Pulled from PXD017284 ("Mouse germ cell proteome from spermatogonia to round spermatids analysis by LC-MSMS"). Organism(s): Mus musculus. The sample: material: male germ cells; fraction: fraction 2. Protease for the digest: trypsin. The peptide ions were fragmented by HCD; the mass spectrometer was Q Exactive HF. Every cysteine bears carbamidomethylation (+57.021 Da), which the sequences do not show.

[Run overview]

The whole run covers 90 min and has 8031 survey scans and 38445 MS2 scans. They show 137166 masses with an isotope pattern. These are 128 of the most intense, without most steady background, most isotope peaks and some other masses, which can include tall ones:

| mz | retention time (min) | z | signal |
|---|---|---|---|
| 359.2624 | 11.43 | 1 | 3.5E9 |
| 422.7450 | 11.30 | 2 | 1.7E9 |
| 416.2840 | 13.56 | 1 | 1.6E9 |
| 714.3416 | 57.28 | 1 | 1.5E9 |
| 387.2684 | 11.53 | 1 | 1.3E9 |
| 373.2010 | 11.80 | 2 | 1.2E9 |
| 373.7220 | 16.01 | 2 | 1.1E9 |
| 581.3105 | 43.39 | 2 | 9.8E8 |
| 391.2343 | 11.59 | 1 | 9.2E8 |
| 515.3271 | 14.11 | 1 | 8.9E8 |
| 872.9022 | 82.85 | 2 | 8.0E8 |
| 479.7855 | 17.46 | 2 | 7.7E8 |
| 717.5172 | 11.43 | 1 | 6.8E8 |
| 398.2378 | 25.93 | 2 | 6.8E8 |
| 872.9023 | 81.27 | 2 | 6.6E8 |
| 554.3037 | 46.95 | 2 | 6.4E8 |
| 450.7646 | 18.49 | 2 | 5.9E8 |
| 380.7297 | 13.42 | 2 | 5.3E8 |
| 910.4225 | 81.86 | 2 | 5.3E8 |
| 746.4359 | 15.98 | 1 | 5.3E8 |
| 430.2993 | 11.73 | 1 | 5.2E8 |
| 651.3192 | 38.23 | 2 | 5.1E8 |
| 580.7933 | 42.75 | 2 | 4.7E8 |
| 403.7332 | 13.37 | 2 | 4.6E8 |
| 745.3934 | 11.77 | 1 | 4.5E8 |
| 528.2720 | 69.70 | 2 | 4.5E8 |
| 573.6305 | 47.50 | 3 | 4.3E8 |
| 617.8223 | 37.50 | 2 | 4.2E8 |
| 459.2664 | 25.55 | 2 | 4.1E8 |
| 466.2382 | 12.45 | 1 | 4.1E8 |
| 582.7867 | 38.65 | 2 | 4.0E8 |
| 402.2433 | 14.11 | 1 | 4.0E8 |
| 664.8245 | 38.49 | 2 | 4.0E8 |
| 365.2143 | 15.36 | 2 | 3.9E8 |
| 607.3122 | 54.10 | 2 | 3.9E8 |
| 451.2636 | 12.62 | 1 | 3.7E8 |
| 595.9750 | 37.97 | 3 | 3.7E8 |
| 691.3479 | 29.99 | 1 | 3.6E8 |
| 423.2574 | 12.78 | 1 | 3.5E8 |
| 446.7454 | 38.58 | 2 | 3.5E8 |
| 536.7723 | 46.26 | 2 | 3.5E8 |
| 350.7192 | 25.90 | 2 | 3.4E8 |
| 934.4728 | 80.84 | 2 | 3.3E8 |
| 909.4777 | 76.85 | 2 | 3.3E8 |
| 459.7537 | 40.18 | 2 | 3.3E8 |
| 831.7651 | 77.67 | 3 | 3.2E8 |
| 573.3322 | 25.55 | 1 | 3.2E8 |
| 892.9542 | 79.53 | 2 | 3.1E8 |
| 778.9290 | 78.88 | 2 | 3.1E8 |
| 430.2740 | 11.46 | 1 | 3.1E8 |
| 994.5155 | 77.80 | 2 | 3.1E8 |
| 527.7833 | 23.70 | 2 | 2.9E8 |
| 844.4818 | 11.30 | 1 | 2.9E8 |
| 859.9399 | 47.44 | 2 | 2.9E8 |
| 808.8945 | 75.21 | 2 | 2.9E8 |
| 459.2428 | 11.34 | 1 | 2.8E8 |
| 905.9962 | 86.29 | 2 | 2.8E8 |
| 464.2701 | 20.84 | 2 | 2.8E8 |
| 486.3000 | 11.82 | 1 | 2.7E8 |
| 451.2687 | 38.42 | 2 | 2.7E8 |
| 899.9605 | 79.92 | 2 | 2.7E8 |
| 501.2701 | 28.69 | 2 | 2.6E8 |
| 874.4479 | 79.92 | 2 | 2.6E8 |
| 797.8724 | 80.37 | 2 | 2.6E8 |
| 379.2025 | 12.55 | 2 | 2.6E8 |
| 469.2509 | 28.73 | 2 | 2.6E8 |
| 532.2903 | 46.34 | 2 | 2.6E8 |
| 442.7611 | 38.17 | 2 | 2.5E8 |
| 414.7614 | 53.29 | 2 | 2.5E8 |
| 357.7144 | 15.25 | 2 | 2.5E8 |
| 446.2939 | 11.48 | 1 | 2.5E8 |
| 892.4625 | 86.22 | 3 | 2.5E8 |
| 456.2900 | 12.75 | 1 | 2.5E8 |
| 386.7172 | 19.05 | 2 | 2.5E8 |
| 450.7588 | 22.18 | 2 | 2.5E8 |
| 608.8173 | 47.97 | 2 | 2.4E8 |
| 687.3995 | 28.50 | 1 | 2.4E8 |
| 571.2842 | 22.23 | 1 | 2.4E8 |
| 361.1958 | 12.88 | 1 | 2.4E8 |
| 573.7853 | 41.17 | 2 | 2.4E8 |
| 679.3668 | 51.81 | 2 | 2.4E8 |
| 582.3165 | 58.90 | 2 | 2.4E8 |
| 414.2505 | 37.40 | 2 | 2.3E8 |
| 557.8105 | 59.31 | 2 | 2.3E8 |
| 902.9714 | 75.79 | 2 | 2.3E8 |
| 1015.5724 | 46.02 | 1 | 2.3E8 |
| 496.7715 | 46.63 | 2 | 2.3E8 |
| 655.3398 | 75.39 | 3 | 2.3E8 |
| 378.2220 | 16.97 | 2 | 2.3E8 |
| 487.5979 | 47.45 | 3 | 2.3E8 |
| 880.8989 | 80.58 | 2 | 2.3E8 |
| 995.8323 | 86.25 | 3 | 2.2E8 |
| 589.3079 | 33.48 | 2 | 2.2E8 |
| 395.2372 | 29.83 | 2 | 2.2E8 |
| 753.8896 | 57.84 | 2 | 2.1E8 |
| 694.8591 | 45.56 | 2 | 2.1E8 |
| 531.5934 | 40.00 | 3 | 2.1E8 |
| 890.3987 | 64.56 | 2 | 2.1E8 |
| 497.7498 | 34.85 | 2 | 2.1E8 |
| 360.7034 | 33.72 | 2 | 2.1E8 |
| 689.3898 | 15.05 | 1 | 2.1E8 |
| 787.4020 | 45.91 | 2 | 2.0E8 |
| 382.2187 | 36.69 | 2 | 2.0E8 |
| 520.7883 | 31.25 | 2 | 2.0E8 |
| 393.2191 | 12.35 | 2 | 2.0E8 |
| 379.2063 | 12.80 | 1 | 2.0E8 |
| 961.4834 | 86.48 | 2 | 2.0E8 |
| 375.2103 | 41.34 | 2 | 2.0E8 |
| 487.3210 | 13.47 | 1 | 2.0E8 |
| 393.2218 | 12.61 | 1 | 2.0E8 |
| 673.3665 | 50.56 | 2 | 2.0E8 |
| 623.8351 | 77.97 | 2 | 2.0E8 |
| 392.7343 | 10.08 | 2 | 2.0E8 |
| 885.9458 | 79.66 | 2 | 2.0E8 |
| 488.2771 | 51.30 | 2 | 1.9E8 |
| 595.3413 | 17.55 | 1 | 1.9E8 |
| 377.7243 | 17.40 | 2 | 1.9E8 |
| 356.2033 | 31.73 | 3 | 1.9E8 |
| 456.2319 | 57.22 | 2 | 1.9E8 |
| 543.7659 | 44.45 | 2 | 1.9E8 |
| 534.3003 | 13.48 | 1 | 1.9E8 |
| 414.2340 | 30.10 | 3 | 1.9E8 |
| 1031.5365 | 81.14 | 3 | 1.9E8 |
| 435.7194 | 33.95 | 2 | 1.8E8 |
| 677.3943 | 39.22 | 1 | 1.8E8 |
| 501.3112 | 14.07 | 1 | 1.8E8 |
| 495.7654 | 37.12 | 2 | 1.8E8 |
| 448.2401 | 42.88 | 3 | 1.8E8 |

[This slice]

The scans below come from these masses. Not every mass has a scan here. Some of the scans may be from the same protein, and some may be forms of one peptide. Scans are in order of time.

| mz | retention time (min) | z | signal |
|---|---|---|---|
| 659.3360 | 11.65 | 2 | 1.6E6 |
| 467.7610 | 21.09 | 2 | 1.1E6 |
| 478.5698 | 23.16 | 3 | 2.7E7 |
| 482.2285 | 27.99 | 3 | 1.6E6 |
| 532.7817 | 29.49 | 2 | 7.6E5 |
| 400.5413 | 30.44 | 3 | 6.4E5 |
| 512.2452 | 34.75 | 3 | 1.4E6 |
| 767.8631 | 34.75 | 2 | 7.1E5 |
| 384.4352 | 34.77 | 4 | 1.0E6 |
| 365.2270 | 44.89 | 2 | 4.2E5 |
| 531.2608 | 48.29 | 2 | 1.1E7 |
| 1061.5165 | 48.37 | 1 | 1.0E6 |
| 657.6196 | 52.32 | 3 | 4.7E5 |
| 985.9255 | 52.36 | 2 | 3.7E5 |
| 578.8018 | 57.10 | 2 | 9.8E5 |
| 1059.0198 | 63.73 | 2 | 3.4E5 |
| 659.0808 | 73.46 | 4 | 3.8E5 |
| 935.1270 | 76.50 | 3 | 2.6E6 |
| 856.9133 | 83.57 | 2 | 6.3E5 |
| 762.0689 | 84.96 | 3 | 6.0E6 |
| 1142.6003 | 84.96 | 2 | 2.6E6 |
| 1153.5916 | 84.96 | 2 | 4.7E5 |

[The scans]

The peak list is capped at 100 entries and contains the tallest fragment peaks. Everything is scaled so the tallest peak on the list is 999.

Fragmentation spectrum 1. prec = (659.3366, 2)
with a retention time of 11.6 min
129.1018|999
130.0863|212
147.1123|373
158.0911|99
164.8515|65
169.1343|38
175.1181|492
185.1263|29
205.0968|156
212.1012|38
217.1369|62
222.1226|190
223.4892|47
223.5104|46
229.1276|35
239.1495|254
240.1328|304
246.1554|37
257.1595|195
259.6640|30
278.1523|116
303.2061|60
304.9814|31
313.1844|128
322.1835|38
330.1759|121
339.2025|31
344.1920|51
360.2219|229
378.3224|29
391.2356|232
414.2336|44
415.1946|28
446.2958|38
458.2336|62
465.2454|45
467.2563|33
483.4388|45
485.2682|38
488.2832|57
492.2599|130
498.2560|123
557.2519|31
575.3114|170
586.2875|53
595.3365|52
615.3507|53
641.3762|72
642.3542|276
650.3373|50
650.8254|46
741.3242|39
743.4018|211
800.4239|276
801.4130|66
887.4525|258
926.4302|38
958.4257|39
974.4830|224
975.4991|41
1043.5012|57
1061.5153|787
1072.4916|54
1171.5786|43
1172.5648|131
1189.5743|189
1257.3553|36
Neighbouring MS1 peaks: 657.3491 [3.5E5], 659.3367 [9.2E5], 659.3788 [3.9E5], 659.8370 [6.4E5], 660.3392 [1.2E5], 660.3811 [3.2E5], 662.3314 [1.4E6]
Ions assigned: 147.1123 -> y_1 +K, 303.2061 -> y_3 +GV, 360.2219 -> y_4 +G, 488.2832 -> y_5 +Q, 575.3114 -> y_6 +S, 743.4018 -> y_8 +PA, 800.4239 -> y_9 +G, 887.4525 -> y_10 +S, 974.4830 -> y_11 +S, 1061.5153 -> y_12 +S, 1189.5743 -> y_13 +Q, 257.1595 -> b_2 +KQ, 344.1920 -> b_3 +S, 1072.4916 -> b_12, 1171.5786 -> b_13 +V, 586.2875 -> b_13^2+, 129.1018 -> y_1-H2O, 130.0863 -> y_1-NH3, 1043.5012 -> y_12-H2O, 239.1495 -> b_2-H2O, 240.1328 -> b_2-NH3, 650.3373 -> parent-H2O^2+, 650.8254 -> parent-NH3^2+
What it could be:
  KQSSSGPASQGGVK: very strong, 99%

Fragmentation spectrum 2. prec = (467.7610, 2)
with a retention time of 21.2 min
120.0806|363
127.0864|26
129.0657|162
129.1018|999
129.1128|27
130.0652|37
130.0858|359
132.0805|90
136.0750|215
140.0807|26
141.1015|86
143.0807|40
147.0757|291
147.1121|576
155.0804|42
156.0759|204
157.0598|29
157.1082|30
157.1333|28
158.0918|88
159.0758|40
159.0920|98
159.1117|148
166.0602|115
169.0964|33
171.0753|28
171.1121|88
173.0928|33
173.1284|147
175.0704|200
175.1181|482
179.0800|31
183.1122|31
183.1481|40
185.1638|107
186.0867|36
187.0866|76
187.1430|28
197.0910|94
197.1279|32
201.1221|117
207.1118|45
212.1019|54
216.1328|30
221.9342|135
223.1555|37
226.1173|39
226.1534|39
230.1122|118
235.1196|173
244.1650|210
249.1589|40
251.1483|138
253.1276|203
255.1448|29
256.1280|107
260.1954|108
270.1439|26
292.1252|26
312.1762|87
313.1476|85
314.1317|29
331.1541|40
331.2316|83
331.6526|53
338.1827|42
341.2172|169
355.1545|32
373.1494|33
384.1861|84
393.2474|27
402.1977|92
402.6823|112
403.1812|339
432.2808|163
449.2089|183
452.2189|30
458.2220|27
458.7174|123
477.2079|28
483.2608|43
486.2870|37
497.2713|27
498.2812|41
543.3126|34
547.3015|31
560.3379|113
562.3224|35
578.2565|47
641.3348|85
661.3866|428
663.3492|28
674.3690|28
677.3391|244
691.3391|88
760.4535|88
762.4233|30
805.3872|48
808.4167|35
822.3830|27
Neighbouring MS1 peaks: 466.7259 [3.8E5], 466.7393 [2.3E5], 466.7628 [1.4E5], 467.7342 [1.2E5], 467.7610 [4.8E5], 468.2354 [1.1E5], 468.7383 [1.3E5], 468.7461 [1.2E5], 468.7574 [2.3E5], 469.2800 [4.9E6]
Ions assigned: 147.1121 -> y_1 +K, 260.1954 -> y_2 +L, 331.2316 -> y_3 +A, 432.2808 -> y_4 +T, 560.3379 -> y_5 +Q, 661.3866 -> y_6 +T, 760.4535 -> y_7 +V, 175.0704 -> b_2 +SS, 129.1018 -> y_1-H2O, 130.0858 -> y_1-NH3, 543.3126 -> y_5-NH3, 157.0598 -> b_2-H2O, 256.1280 -> b_3-H2O, 147.0757 -> a_2, 402.1977 -> int(TQTA)
What it could be:
  SSVTQTALK: very strong, 99%

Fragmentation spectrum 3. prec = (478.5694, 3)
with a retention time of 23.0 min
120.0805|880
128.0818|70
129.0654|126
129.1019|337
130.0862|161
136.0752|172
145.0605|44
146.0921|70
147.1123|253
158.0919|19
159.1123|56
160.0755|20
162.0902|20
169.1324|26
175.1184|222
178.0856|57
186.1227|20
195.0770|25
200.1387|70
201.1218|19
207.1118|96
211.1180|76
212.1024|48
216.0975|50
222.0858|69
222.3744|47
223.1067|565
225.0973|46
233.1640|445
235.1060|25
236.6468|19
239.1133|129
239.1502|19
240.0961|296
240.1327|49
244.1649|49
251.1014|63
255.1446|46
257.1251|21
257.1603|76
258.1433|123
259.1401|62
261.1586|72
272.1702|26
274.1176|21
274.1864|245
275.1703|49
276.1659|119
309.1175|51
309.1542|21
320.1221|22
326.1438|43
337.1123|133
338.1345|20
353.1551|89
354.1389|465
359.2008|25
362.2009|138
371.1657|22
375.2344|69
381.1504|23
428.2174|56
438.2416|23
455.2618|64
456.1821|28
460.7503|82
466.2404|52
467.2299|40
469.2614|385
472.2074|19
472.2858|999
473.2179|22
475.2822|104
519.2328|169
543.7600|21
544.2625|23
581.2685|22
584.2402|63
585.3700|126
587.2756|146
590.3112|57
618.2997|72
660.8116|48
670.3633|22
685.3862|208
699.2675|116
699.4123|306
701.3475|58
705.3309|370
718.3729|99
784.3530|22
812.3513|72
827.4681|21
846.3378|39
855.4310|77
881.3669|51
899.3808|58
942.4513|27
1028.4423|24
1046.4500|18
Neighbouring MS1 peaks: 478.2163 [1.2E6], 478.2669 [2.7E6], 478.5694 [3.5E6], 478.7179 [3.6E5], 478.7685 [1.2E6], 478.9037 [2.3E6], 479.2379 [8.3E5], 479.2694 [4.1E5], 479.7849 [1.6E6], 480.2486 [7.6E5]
Ions assigned: 147.1123 -> y_1 +K, 275.1703 -> y_2 +Q, 362.2009 -> y_3 +S, 475.2822 -> y_4 +L, 590.3112 -> y_5 +D, 718.3729 -> y_6 +Q, 855.4310 -> y_7 +H, 428.2174 -> y_7^2+, 942.4513 -> y_8 +S, 543.7600 -> y_10^2+ +GS, 587.2756 -> y_11^2+ +S, 660.8116 -> y_12^2+ +F, 261.1586 -> b_2 +IF, 129.1019 -> y_1-H2O, 130.0862 -> y_1-NH3, 257.1603 -> y_2-H2O, 258.1433 -> y_2-NH3, 701.3475 -> y_6-NH3, 233.1640 -> a_2, 353.1551 -> int(SHQ), 381.1504 -> int(HQD), 120.0805 -> imm. F, 544.2625 -> y_10^2+ iso1
What it could be:
  IFSGSSHQDLSQK: moderate, 65%
  LFSGSSHQDLSQK: very weak, 30%
The I/L forms fit the peaks equally well.
Further peaks fit a co-eluting peptide: QQNLPVTR, 2+, precursor 478.27. Ions: 175.1184 -> y_1, 257.1251 -> b_2, 276.1659 -> y_2, 371.1657 -> b_3, 375.2344 -> y_3, 472.2858 -> y_4, 585.3700 -> y_5, 699.4123 -> y_6, 827.4681 -> y_7

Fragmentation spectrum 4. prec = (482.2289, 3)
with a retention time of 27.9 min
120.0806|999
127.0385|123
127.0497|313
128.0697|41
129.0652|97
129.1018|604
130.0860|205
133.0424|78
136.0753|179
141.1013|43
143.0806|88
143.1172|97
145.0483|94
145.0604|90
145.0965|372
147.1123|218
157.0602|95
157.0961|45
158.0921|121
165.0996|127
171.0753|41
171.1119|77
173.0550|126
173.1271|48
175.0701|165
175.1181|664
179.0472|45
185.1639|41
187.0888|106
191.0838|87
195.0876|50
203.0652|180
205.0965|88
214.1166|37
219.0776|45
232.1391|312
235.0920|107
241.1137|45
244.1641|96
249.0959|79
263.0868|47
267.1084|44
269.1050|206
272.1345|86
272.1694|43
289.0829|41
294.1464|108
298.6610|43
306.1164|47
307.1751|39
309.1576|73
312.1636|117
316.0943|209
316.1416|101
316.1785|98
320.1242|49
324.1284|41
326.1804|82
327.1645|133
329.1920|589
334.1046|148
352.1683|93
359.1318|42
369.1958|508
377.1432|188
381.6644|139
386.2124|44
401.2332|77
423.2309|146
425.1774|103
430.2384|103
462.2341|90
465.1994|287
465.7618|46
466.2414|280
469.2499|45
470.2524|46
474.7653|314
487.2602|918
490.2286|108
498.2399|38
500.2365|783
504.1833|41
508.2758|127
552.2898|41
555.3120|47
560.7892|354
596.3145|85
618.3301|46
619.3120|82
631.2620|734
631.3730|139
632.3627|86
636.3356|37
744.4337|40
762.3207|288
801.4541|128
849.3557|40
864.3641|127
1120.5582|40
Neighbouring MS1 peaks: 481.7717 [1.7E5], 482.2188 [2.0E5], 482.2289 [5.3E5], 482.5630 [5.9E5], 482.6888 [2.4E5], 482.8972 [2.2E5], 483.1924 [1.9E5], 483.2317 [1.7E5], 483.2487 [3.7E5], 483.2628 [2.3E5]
Ions assigned: 175.1181 -> y_1 +R, 272.1694 -> y_2 +P, 329.1920 -> y_3 +G, 165.0996 -> y_3^2+, 386.2124 -> y_4 +G, 487.2602 -> y_5 +T, 158.0921 -> y_1-NH3, 312.1636 -> y_3-NH3, 469.2499 -> y_5-H2O
What it could be:
  EENGEEVGLTGGPR at M+1: weak, 45%

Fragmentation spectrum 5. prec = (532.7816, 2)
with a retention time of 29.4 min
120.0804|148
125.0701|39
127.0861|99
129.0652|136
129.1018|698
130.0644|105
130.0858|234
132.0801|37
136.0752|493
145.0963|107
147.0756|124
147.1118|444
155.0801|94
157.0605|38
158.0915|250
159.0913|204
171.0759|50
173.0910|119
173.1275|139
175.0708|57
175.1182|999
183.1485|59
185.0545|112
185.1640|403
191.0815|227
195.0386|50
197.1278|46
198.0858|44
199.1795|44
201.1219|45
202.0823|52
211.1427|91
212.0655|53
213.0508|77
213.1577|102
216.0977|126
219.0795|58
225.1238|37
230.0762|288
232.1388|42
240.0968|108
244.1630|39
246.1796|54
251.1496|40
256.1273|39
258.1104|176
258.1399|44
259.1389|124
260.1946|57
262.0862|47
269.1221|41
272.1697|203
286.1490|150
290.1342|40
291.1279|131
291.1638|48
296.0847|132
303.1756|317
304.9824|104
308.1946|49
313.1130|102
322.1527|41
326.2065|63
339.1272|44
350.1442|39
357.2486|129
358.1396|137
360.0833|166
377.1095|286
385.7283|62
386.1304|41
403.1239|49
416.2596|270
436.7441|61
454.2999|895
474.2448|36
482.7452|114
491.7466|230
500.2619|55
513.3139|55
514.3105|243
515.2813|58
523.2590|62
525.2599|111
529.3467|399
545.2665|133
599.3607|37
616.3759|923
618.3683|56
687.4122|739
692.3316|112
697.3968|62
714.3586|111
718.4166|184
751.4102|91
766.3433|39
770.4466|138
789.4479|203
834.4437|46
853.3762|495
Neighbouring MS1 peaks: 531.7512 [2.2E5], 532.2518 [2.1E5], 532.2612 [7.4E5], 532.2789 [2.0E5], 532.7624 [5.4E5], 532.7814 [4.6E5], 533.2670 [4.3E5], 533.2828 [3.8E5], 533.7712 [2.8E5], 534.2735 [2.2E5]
Ions assigned: 147.1118 -> y_1 +K, 260.1946 -> y_2 +I, 357.2486 -> y_3 +P, 454.2999 -> y_4 +P, 718.4166 -> y_6 +TY, 789.4479 -> y_7 +A, 175.0708 -> b_2 +SS, 129.1018 -> y_1-H2O, 130.0858 -> y_1-NH3, 436.7441 -> y_8-H2O^2+, 157.0605 -> b_2-H2O, 258.1104 -> b_3-H2O, 147.0756 -> a_2, 136.0752 -> imm. Y
What it could be:
  SSTATYPPIK: very strong, 99%

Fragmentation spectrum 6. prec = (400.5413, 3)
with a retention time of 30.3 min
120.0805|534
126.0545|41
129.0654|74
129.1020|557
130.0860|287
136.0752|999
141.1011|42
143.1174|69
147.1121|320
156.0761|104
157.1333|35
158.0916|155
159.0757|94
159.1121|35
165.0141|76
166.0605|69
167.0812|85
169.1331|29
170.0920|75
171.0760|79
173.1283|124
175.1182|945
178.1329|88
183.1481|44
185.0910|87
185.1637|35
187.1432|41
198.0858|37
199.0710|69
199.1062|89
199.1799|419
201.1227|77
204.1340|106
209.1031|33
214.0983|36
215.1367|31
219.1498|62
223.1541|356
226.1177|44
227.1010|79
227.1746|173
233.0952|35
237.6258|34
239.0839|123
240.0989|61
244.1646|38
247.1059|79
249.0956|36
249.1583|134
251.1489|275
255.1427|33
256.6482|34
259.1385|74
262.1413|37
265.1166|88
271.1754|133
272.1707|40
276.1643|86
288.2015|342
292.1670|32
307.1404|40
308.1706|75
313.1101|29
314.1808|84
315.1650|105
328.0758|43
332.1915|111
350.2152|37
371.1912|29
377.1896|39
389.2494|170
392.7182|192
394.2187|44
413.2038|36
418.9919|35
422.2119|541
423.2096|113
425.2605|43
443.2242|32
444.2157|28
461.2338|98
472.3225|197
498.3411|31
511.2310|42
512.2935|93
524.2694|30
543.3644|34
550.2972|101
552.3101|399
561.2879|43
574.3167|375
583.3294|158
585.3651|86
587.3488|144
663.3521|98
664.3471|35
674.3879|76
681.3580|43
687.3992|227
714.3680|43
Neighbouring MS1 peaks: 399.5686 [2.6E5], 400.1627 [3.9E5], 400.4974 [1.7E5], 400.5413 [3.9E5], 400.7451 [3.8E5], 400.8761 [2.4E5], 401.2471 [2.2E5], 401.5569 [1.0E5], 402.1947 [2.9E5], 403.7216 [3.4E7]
Ions assigned: 175.1182 -> y_1 +R, 276.1643 -> y_2 +T, 389.2494 -> y_3 +L, 552.3101 -> y_4 +Y, 681.3580 -> y_5 +E, 251.1489 -> b_2 +HI, 308.1706 -> b_3 +G, 422.2119 -> b_4 +N, 158.0916 -> y_1-NH3, 259.1385 -> y_2-NH3, 223.1541 -> a_2, 394.2187 -> a_4, 136.0752 -> imm. Y
What it could be:
  HIGNPEYLTR: very strong, 99%

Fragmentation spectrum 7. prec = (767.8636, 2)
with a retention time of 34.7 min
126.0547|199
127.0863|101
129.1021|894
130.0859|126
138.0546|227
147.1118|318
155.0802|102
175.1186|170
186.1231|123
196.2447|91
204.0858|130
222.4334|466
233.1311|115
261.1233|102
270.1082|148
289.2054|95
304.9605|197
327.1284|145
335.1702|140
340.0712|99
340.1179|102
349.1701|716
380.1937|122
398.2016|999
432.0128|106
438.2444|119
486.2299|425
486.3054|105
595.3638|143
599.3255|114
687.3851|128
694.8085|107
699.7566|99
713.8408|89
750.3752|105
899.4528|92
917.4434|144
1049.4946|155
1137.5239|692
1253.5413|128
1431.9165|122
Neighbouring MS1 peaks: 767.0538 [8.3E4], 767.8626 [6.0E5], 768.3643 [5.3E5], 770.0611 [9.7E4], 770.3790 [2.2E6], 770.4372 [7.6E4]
Ions assigned: 147.1118 -> y_1 +K, 349.1701 -> y_3 +SD, 486.2299 -> y_4 +H, 917.4434 -> y_8, 1137.5239 -> y_10 +GY, 186.1231 -> b_2 +KG, 398.2016 -> b_4 +PN(+0.98), 1049.4946 -> b_10, 694.8085 -> b_13^2+ +HSD, 129.1021 -> y_1-H2O, 130.0859 -> y_1-NH3, 380.1937 -> b_4-H2O, 127.0863 -> int(GP-CO), 155.0802 -> int(GP), 270.1082 -> int(GPN(+0.98)), 327.1284 -> int(GPN(+0.98)G)
What it could be:
  KGPN(+0.98)GYGFNLHSDK: very strong, 99%

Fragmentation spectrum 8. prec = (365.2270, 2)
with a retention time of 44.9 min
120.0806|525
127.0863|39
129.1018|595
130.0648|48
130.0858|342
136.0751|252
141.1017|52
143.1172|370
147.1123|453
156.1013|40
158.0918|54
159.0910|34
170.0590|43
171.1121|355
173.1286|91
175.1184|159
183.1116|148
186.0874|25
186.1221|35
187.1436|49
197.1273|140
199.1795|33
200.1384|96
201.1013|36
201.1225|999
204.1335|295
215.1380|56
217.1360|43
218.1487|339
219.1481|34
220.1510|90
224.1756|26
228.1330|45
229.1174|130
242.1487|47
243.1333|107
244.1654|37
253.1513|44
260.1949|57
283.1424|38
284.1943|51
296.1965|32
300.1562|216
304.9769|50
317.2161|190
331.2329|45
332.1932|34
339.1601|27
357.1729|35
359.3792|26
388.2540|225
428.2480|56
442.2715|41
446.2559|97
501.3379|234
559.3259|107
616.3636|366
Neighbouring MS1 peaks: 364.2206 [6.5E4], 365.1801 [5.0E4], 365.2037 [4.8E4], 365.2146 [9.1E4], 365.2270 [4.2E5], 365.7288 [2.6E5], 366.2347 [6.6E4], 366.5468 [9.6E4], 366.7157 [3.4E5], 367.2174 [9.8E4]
Ions assigned: 147.1123 -> y_1 +K, 204.1335 -> y_2 +G, 317.2161 -> y_3 +L, 446.2559 -> y_4 +E, 616.3636 -> y_6 +GL, 171.1121 -> b_2 +LG, 284.1943 -> b_3 +L, 129.1018 -> y_1-H2O, 130.0858 -> y_1-NH3, 186.1221 -> y_2-H2O, 428.2480 -> y_4-H2O, 143.1172 -> a_2, 300.1562 -> int(GLE)
What it could be:
  LGLELGK: moderate, 65%
  LGIEIGK: very weak, 30%
The I/L forms fit the peaks equally well.

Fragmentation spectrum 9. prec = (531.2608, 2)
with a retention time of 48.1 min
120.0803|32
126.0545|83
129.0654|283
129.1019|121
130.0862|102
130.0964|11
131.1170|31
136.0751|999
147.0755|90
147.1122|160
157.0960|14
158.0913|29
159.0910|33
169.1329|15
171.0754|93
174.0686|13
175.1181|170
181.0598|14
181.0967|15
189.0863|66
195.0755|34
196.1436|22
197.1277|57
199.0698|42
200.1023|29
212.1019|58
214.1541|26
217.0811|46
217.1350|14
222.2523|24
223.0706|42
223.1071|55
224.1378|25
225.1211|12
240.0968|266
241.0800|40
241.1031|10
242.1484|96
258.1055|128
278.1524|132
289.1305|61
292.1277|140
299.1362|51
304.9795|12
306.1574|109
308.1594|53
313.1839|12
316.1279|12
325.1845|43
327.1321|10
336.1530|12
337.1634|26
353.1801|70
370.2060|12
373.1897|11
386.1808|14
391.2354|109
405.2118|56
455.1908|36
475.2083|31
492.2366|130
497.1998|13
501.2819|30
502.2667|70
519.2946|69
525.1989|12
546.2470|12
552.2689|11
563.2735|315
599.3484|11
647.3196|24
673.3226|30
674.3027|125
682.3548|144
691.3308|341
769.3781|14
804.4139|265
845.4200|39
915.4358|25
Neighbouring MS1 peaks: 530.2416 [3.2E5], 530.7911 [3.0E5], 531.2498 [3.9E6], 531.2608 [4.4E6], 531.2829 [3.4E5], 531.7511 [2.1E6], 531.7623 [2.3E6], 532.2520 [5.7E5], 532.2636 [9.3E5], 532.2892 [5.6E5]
Ions assigned: 175.1181 -> y_1 +R, 306.1574 -> y_2 +M, 492.2366 -> y_3 +W, 563.2735 -> y_4 +A, 691.3308 -> y_5 +Q, 804.4139 -> y_6 +I, 258.1055 -> b_2 +EQ, 158.0913 -> y_1-NH3, 289.1305 -> y_2-NH3, 475.2083 -> y_3-NH3, 546.2470 -> y_4-NH3, 674.3027 -> y_5-NH3, 240.0968 -> b_2-H2O, 241.0800 -> b_2-NH3, 353.1801 -> b_3-H2O, 552.2689 -> b_5-H2O, 313.1839 -> int(IQA), 370.2060 -> int(QIQ), 386.1808 -> int(QAW), 159.0910 -> imm. W
What it could be:
  EQIQAWMR: very strong, 99%
Further peaks fit a co-eluting peptide: ESYYQLMK, 2+, precursor 531.25. Ions: 147.1122 -> y_1, 217.0811 -> b_2, 278.1524 -> y_2, 391.2354 -> y_3, 519.2946 -> y_4, 682.3548 -> y_5, 845.4200 -> y_6

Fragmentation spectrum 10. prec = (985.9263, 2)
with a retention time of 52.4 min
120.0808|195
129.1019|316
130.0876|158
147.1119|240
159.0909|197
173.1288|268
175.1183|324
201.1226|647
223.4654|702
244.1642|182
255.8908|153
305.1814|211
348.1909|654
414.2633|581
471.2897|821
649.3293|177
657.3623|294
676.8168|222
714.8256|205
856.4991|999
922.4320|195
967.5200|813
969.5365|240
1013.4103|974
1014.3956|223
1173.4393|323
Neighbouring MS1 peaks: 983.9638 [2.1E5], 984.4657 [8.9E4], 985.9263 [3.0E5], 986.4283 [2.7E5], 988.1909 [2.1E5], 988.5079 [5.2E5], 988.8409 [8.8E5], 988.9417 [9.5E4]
Ions assigned: 175.1183 -> y_1 +R, 1013.4103 -> y_8, 1173.4393 -> y_9 +C, 201.1226 -> b_2 +TV, 348.1909 -> b_3 +F, 173.1288 -> a_2, 120.0808 -> imm. F
What it could be:
  TVFVVDHCPYMAESCR: strong, 90%

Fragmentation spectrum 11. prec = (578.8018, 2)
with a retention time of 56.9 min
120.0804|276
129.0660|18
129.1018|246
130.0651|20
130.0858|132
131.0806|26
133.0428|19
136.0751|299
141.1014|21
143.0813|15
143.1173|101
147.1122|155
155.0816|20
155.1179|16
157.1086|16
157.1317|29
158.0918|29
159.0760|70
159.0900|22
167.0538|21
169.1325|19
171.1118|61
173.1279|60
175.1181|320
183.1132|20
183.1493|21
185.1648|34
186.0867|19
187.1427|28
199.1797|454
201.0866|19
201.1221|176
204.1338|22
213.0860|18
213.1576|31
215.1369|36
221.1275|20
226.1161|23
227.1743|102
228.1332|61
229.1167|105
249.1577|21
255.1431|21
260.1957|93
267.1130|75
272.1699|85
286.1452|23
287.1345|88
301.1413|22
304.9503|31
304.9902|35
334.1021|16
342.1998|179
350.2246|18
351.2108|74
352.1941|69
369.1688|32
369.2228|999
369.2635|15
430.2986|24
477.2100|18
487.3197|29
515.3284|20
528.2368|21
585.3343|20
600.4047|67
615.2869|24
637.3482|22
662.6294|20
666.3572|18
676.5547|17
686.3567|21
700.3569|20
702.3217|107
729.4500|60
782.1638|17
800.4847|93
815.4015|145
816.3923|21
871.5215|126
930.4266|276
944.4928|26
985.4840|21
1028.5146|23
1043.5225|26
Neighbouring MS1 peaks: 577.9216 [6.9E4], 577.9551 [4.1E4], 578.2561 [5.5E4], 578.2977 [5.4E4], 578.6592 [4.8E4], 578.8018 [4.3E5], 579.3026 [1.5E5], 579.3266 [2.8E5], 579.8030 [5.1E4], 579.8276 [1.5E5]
Ions assigned: 175.1181 -> y_1 +R, 272.1699 -> y_2 +P, 369.2228 -> y_3 +P, 615.2869 -> y_5 +MD, 702.3217 -> y_6 +S, 815.4015 -> y_7 +L, 930.4266 -> y_8 +D, 1043.5225 -> y_9 +I, 227.1743 -> b_2 +II, 342.1998 -> b_3 +D, 157.1086 -> y_1-H2O, 158.0918 -> y_1-NH3, 255.1431 -> y_2-NH3, 351.2108 -> y_3-H2O, 352.1941 -> y_3-NH3, 199.1797 -> a_2, 173.1279 -> int(LS-CO), 183.1132 -> int(LS-H2O), 201.1221 -> int(LS), 213.0860 -> int(DP), 229.1167 -> int(ID), 334.1021 -> int(SMD)
What it could be:
  IIDLSMDPPR: very strong, 99%

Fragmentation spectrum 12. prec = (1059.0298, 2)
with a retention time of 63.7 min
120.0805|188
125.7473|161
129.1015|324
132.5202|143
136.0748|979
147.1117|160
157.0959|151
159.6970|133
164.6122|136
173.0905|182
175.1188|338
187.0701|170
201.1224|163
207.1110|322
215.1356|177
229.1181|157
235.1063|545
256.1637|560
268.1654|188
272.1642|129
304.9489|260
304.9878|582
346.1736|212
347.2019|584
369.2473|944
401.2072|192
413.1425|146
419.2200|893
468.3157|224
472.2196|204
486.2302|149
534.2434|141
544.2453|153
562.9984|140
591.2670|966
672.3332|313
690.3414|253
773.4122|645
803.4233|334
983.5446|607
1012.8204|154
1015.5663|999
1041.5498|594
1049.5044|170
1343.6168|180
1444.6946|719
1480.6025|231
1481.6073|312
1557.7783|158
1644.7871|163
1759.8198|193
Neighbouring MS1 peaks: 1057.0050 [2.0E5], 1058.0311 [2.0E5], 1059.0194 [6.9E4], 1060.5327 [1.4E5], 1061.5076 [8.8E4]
Ions assigned: 175.1188 -> y_1 +R, 347.2019 -> y_3 +TA, 773.4122 -> y_7, 983.5446 -> y_9 +PI, 1444.6946 -> y_14, 1557.7783 -> y_15 +I, 1644.7871 -> y_16 +S, 1759.8198 -> y_17 +D, 472.2196 -> b_4, 672.3332 -> b_6 +SI, 1343.6168 -> b_13, 1049.5044 -> parent-H2O^2+
What it could be:
  KPMDSIGGESMPIPTIDTAR at M+1: strong, 90%

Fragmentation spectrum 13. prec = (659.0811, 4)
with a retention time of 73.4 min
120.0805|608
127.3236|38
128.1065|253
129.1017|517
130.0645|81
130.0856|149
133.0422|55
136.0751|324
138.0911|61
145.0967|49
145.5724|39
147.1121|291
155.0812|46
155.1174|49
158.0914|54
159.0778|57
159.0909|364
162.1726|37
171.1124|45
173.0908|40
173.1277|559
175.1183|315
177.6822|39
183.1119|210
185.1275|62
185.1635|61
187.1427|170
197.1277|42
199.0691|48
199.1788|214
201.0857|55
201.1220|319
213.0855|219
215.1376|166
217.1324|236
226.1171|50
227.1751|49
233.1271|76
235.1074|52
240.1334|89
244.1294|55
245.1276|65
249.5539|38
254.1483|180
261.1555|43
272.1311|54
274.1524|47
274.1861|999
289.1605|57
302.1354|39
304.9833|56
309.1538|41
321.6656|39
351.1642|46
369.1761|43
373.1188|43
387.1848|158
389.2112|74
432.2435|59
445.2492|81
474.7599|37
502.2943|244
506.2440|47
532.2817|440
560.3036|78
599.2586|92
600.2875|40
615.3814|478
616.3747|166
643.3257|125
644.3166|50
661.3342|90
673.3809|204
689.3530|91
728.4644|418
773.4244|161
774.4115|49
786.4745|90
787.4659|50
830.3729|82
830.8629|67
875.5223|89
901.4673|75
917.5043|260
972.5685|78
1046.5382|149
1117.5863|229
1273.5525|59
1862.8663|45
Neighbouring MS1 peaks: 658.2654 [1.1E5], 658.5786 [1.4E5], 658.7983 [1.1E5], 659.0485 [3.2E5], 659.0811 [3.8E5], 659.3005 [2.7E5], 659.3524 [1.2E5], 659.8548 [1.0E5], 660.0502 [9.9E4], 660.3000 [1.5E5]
Ions assigned: 175.1183 -> y_1 +R, 274.1861 -> y_2 +V, 389.2112 -> y_3 +D, 502.2943 -> y_4 +L, 615.3814 -> y_5 +L, 728.4644 -> y_6 +L, 875.5223 -> y_7 +F, 972.5685 -> y_8 +P, 387.1848 -> b_3 +KEE, 599.2586 -> b_5 +PN(+0.98), 644.3166 -> b_11^2+, 830.3729 -> b_14^2+ +PDC, 158.0914 -> y_1-NH3, 240.1334 -> b_2-H2O, 369.1761 -> b_3-H2O, 120.0805 -> imm. F, 133.0422 -> imm. C(cam), 136.0751 -> imm. Y
What it could be:
  KEEPN(+0.98)GKDKPYPDCPFLLLDVR at M+2: strong, 90%

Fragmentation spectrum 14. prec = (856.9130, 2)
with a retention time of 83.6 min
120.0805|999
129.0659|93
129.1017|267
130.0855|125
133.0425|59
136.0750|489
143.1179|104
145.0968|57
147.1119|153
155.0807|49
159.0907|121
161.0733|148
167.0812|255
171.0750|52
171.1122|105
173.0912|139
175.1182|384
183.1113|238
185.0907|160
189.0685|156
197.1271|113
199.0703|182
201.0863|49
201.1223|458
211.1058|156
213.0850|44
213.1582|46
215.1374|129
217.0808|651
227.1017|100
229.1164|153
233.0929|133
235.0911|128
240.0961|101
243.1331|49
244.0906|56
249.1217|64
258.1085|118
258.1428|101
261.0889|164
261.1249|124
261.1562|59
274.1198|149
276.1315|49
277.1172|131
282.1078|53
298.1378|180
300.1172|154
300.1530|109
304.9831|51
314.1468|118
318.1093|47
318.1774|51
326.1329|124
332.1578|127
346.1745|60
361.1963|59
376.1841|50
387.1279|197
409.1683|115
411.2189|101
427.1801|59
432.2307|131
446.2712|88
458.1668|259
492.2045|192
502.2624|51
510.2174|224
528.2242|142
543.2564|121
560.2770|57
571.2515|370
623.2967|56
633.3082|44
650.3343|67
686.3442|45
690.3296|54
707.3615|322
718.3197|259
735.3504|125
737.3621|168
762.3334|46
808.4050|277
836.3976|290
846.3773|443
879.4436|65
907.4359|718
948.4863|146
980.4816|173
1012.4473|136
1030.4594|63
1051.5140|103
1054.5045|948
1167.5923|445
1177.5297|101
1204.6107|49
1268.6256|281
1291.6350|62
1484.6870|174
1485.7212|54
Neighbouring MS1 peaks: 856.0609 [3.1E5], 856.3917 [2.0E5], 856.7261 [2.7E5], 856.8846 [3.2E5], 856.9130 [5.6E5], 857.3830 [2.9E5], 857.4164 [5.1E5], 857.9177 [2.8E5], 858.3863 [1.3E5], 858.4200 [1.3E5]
Ions assigned: 175.1182 -> y_1 +R, 361.1963 -> y_2 +W, 432.2307 -> y_3 +A, 707.3615 -> y_5 +FQ, 836.3976 -> y_6 +E, 907.4359 -> y_7 +A, 1054.5045 -> y_8 +F, 1167.5923 -> y_9 +L, 1268.6256 -> y_10 +T, 1484.6870 -> y_12 +DT, 229.1164 -> b_2 +EV, 543.2564 -> y_4-NH3, 690.3296 -> y_5-NH3, 211.1058 -> b_2-H2O, 326.1329 -> b_3-H2O, 427.1801 -> b_4-H2O, 528.2242 -> b_5-H2O, 201.1223 -> a_2, 120.0805 -> imm. F, 159.0907 -> imm. W
What it could be:
  EVDTTLFAEFQAWR: very strong, 99%

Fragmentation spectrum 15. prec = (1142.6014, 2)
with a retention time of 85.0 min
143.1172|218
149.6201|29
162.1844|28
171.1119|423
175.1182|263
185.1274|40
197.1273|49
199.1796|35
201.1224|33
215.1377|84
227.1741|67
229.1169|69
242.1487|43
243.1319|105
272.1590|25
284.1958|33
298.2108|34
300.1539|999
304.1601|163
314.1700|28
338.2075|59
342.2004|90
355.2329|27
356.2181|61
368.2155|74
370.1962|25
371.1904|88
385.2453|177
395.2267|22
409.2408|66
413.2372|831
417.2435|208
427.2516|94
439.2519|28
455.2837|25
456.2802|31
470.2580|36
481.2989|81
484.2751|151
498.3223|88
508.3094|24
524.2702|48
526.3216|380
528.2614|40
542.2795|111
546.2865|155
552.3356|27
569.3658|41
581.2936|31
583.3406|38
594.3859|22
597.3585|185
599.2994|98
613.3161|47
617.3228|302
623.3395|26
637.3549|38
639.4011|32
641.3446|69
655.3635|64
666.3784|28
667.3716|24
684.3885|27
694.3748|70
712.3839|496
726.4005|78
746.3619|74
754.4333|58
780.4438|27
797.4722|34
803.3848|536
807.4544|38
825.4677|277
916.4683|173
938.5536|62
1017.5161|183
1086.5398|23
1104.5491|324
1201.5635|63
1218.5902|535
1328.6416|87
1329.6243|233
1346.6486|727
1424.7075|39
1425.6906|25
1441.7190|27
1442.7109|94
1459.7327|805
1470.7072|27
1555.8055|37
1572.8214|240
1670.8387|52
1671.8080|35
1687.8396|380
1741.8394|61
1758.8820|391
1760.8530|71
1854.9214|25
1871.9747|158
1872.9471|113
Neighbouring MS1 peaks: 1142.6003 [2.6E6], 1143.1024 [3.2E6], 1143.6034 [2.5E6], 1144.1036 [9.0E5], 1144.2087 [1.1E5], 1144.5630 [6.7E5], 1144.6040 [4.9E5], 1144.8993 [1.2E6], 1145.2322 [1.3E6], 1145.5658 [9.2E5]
Ions assigned: 175.1182 -> y_1 +R, 304.1601 -> y_2 +E, 417.2435 -> y_3 +I, 546.2865 -> y_4 +E, 617.3228 -> y_5 +A, 746.3619 -> y_6 +E, 803.3848 -> y_7 +G, 916.4683 -> y_8 +L, 1017.5161 -> y_9 +T, 1104.5491 -> y_10 +S, 1218.5902 -> y_11 +N, 1346.6486 -> y_12 +Q, 1459.7327 -> y_13 +I, 1572.8214 -> y_14 +I, 1687.8396 -> y_15 +D, 1758.8820 -> y_16 +A, 1871.9747 -> y_17 +L, 171.1119 -> b_2 +AV, 300.1539 -> b_3 +E, 413.2372 -> b_4 +I, 526.3216 -> b_5 +L, 597.3585 -> b_6 +A, 712.3839 -> b_7 +D, 825.4677 -> b_8 +I, 938.5536 -> b_9 +I, 1086.5398 -> y_10-H2O, 1201.5635 -> y_11-NH3, 1328.6416 -> y_12-H2O, 1329.6243 -> y_12-NH3, 1441.7190 -> y_13-H2O, 1442.7109 -> y_13-NH3, 1741.8394 -> y_16-NH3, 1854.9214 -> y_17-NH3, 395.2267 -> b_4-H2O, 508.3094 -> b_5-H2O, 694.3748 -> b_7-H2O, 807.4544 -> b_8-H2O, 143.1172 -> a_2, 272.1590 -> a_3, 385.2453 -> a_4, 498.3223 -> a_5, 569.3658 -> a_6, 684.3885 -> a_7, 797.4722 -> a_8, 185.1274 -> int(LA), 197.1273 -> int(TL-H2O), 199.1796 -> int(IL-CO), 201.1224 -> int(VE-CO), 215.1377 -> int(TL), 227.1741 -> int(IL), 229.1169 -> int(VE), 242.1487 -> int(IQ), 243.1319 -> int(EI), 298.2108 -> int(ILA), 314.1700 -> int(AEI), 338.2075 -> int(EIL-H2O), 342.2004 -> int(VEI), 355.2329 -> int(IIQ), 356.2181 -> int(EIL), 371.1904 -> int(LGEA), 427.2516 -> int(EILA), 455.2837 -> int(VEIL), 470.2580 -> int(DIIQ)
What it could be:
  AVEILADIIQNSTLGEAEIER: very strong, 99%

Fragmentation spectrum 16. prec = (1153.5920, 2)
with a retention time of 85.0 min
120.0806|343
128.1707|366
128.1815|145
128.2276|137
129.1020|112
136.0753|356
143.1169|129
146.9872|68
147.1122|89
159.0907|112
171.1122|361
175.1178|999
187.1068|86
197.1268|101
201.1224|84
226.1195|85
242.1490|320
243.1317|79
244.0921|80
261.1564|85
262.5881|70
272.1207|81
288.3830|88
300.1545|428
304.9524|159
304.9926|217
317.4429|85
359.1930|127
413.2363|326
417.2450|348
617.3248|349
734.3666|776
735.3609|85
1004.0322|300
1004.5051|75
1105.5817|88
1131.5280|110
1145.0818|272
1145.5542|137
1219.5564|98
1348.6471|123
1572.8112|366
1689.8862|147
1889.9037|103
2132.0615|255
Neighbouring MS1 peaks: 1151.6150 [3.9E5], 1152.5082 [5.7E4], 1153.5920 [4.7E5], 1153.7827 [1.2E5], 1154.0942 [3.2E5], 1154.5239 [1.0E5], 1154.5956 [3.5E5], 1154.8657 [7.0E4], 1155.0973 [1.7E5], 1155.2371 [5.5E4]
Ions assigned: 175.1178 -> y_1 +R, 417.2450 -> y_3 +IE, 617.3248 -> y_5 +AE, 1572.8112 -> y_14, 1004.0322 -> y_18^2+, 171.1122 -> b_2 +AV, 300.1545 -> b_3 +E, 413.2363 -> b_4 +I, 734.3666 -> b_7 +LAD(+21.98), 1689.8862 -> b_16, 2132.0615 -> b_20, 143.1169 -> a_2, 1145.0818 -> parent-NH3^2+, 242.1490 -> int(IQ), 243.1317 -> int(EI), 359.1930 -> int(STLG)
What it could be:
  AVEILADIIQNSTLGEAEIER plus a sodium ion in place of a proton (+21.982 Da), site not determined: weak, 40%

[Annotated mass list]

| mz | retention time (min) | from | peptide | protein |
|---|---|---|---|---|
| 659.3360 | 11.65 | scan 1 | KQSSSGPASQGGVK | Nelfe |
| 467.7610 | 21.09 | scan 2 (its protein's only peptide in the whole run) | SSVTQTALK | Ckap2l (rests on one peptide) |
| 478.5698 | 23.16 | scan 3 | IFSGSSHQDLSQK (I or L uncertain) | Prps1 |
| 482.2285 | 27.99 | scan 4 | EENGEEVGLTGGPR at M+1 (only a guess) | IntS13, if the peptide is right |
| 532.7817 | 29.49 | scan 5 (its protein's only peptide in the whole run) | SSTATYPPIK | Blm (rests on one peptide) |
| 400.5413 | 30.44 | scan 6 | HIGNPEYLTR | Cep41 |
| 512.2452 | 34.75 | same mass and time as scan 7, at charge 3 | KGPN(+0.98)GYGFNLHSDK | Nherf1 |
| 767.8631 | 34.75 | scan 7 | KGPN(+0.98)GYGFNLHSDK | Nherf1 |
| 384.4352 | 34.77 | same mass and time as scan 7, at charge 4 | KGPN(+0.98)GYGFNLHSDK | Nherf1 |
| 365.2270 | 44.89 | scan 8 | LGLELGK (I or L uncertain) | Prps1 (or a close relative) |
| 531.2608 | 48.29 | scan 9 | EQIQAWMR | Ube4b |
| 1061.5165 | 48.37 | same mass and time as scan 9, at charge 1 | EQIQAWMR | Ube4b |
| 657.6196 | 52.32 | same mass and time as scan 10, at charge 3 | TVFVVDHCPYMAESCR | IntS13 |
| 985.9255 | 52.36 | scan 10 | TVFVVDHCPYMAESCR | IntS13 |
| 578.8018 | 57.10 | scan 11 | IIDLSMDPPR | Nelfe |
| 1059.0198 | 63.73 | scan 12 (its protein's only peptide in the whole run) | KPMDSIGGESMPIPTIDTAR at M+1 | Papolg (rests on one peptide) |
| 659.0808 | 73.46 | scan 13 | KEEPN(+0.98)GKDKPYPDCPFLLLDVR at M+2 | Cep41 |
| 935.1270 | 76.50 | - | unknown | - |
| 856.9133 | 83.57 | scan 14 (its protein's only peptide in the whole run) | EVDTTLFAEFQAWR | Rab3il1 (rests on one peptide) |
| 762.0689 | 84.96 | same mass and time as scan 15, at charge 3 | AVEILADIIQNSTLGEAEIER | Pmpcb |
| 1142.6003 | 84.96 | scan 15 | AVEILADIIQNSTLGEAEIER | Pmpcb |
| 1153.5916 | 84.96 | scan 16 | AVEILADIIQNSTLGEAEIER + a sodium ion in place of a proton (+21.982 Da) (site open) (only a guess) | Pmpcb, if the peptide is right |

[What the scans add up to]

- Scans 1 and 11: 2 peptides of Negative elongation factor E (Nelfe, P19426). These scans cover residues 34-47 and 290-299 of its 375 residues.
- Scans 3 and 8: 2 peptides of Ribose-phosphate pyrophosphokinase 1 (Prps1, Q9D7G0). These scans cover residues 6-18 and 23-29 of its 318 residues. 1 of the peptides could also come from a close relative.
- Scans 6 and 13: 2 peptides of Centrosomal protein of 41 kDa (Cep41, Q99NF3). These scans cover residues 6-15 and 158-179 of its 373 residues.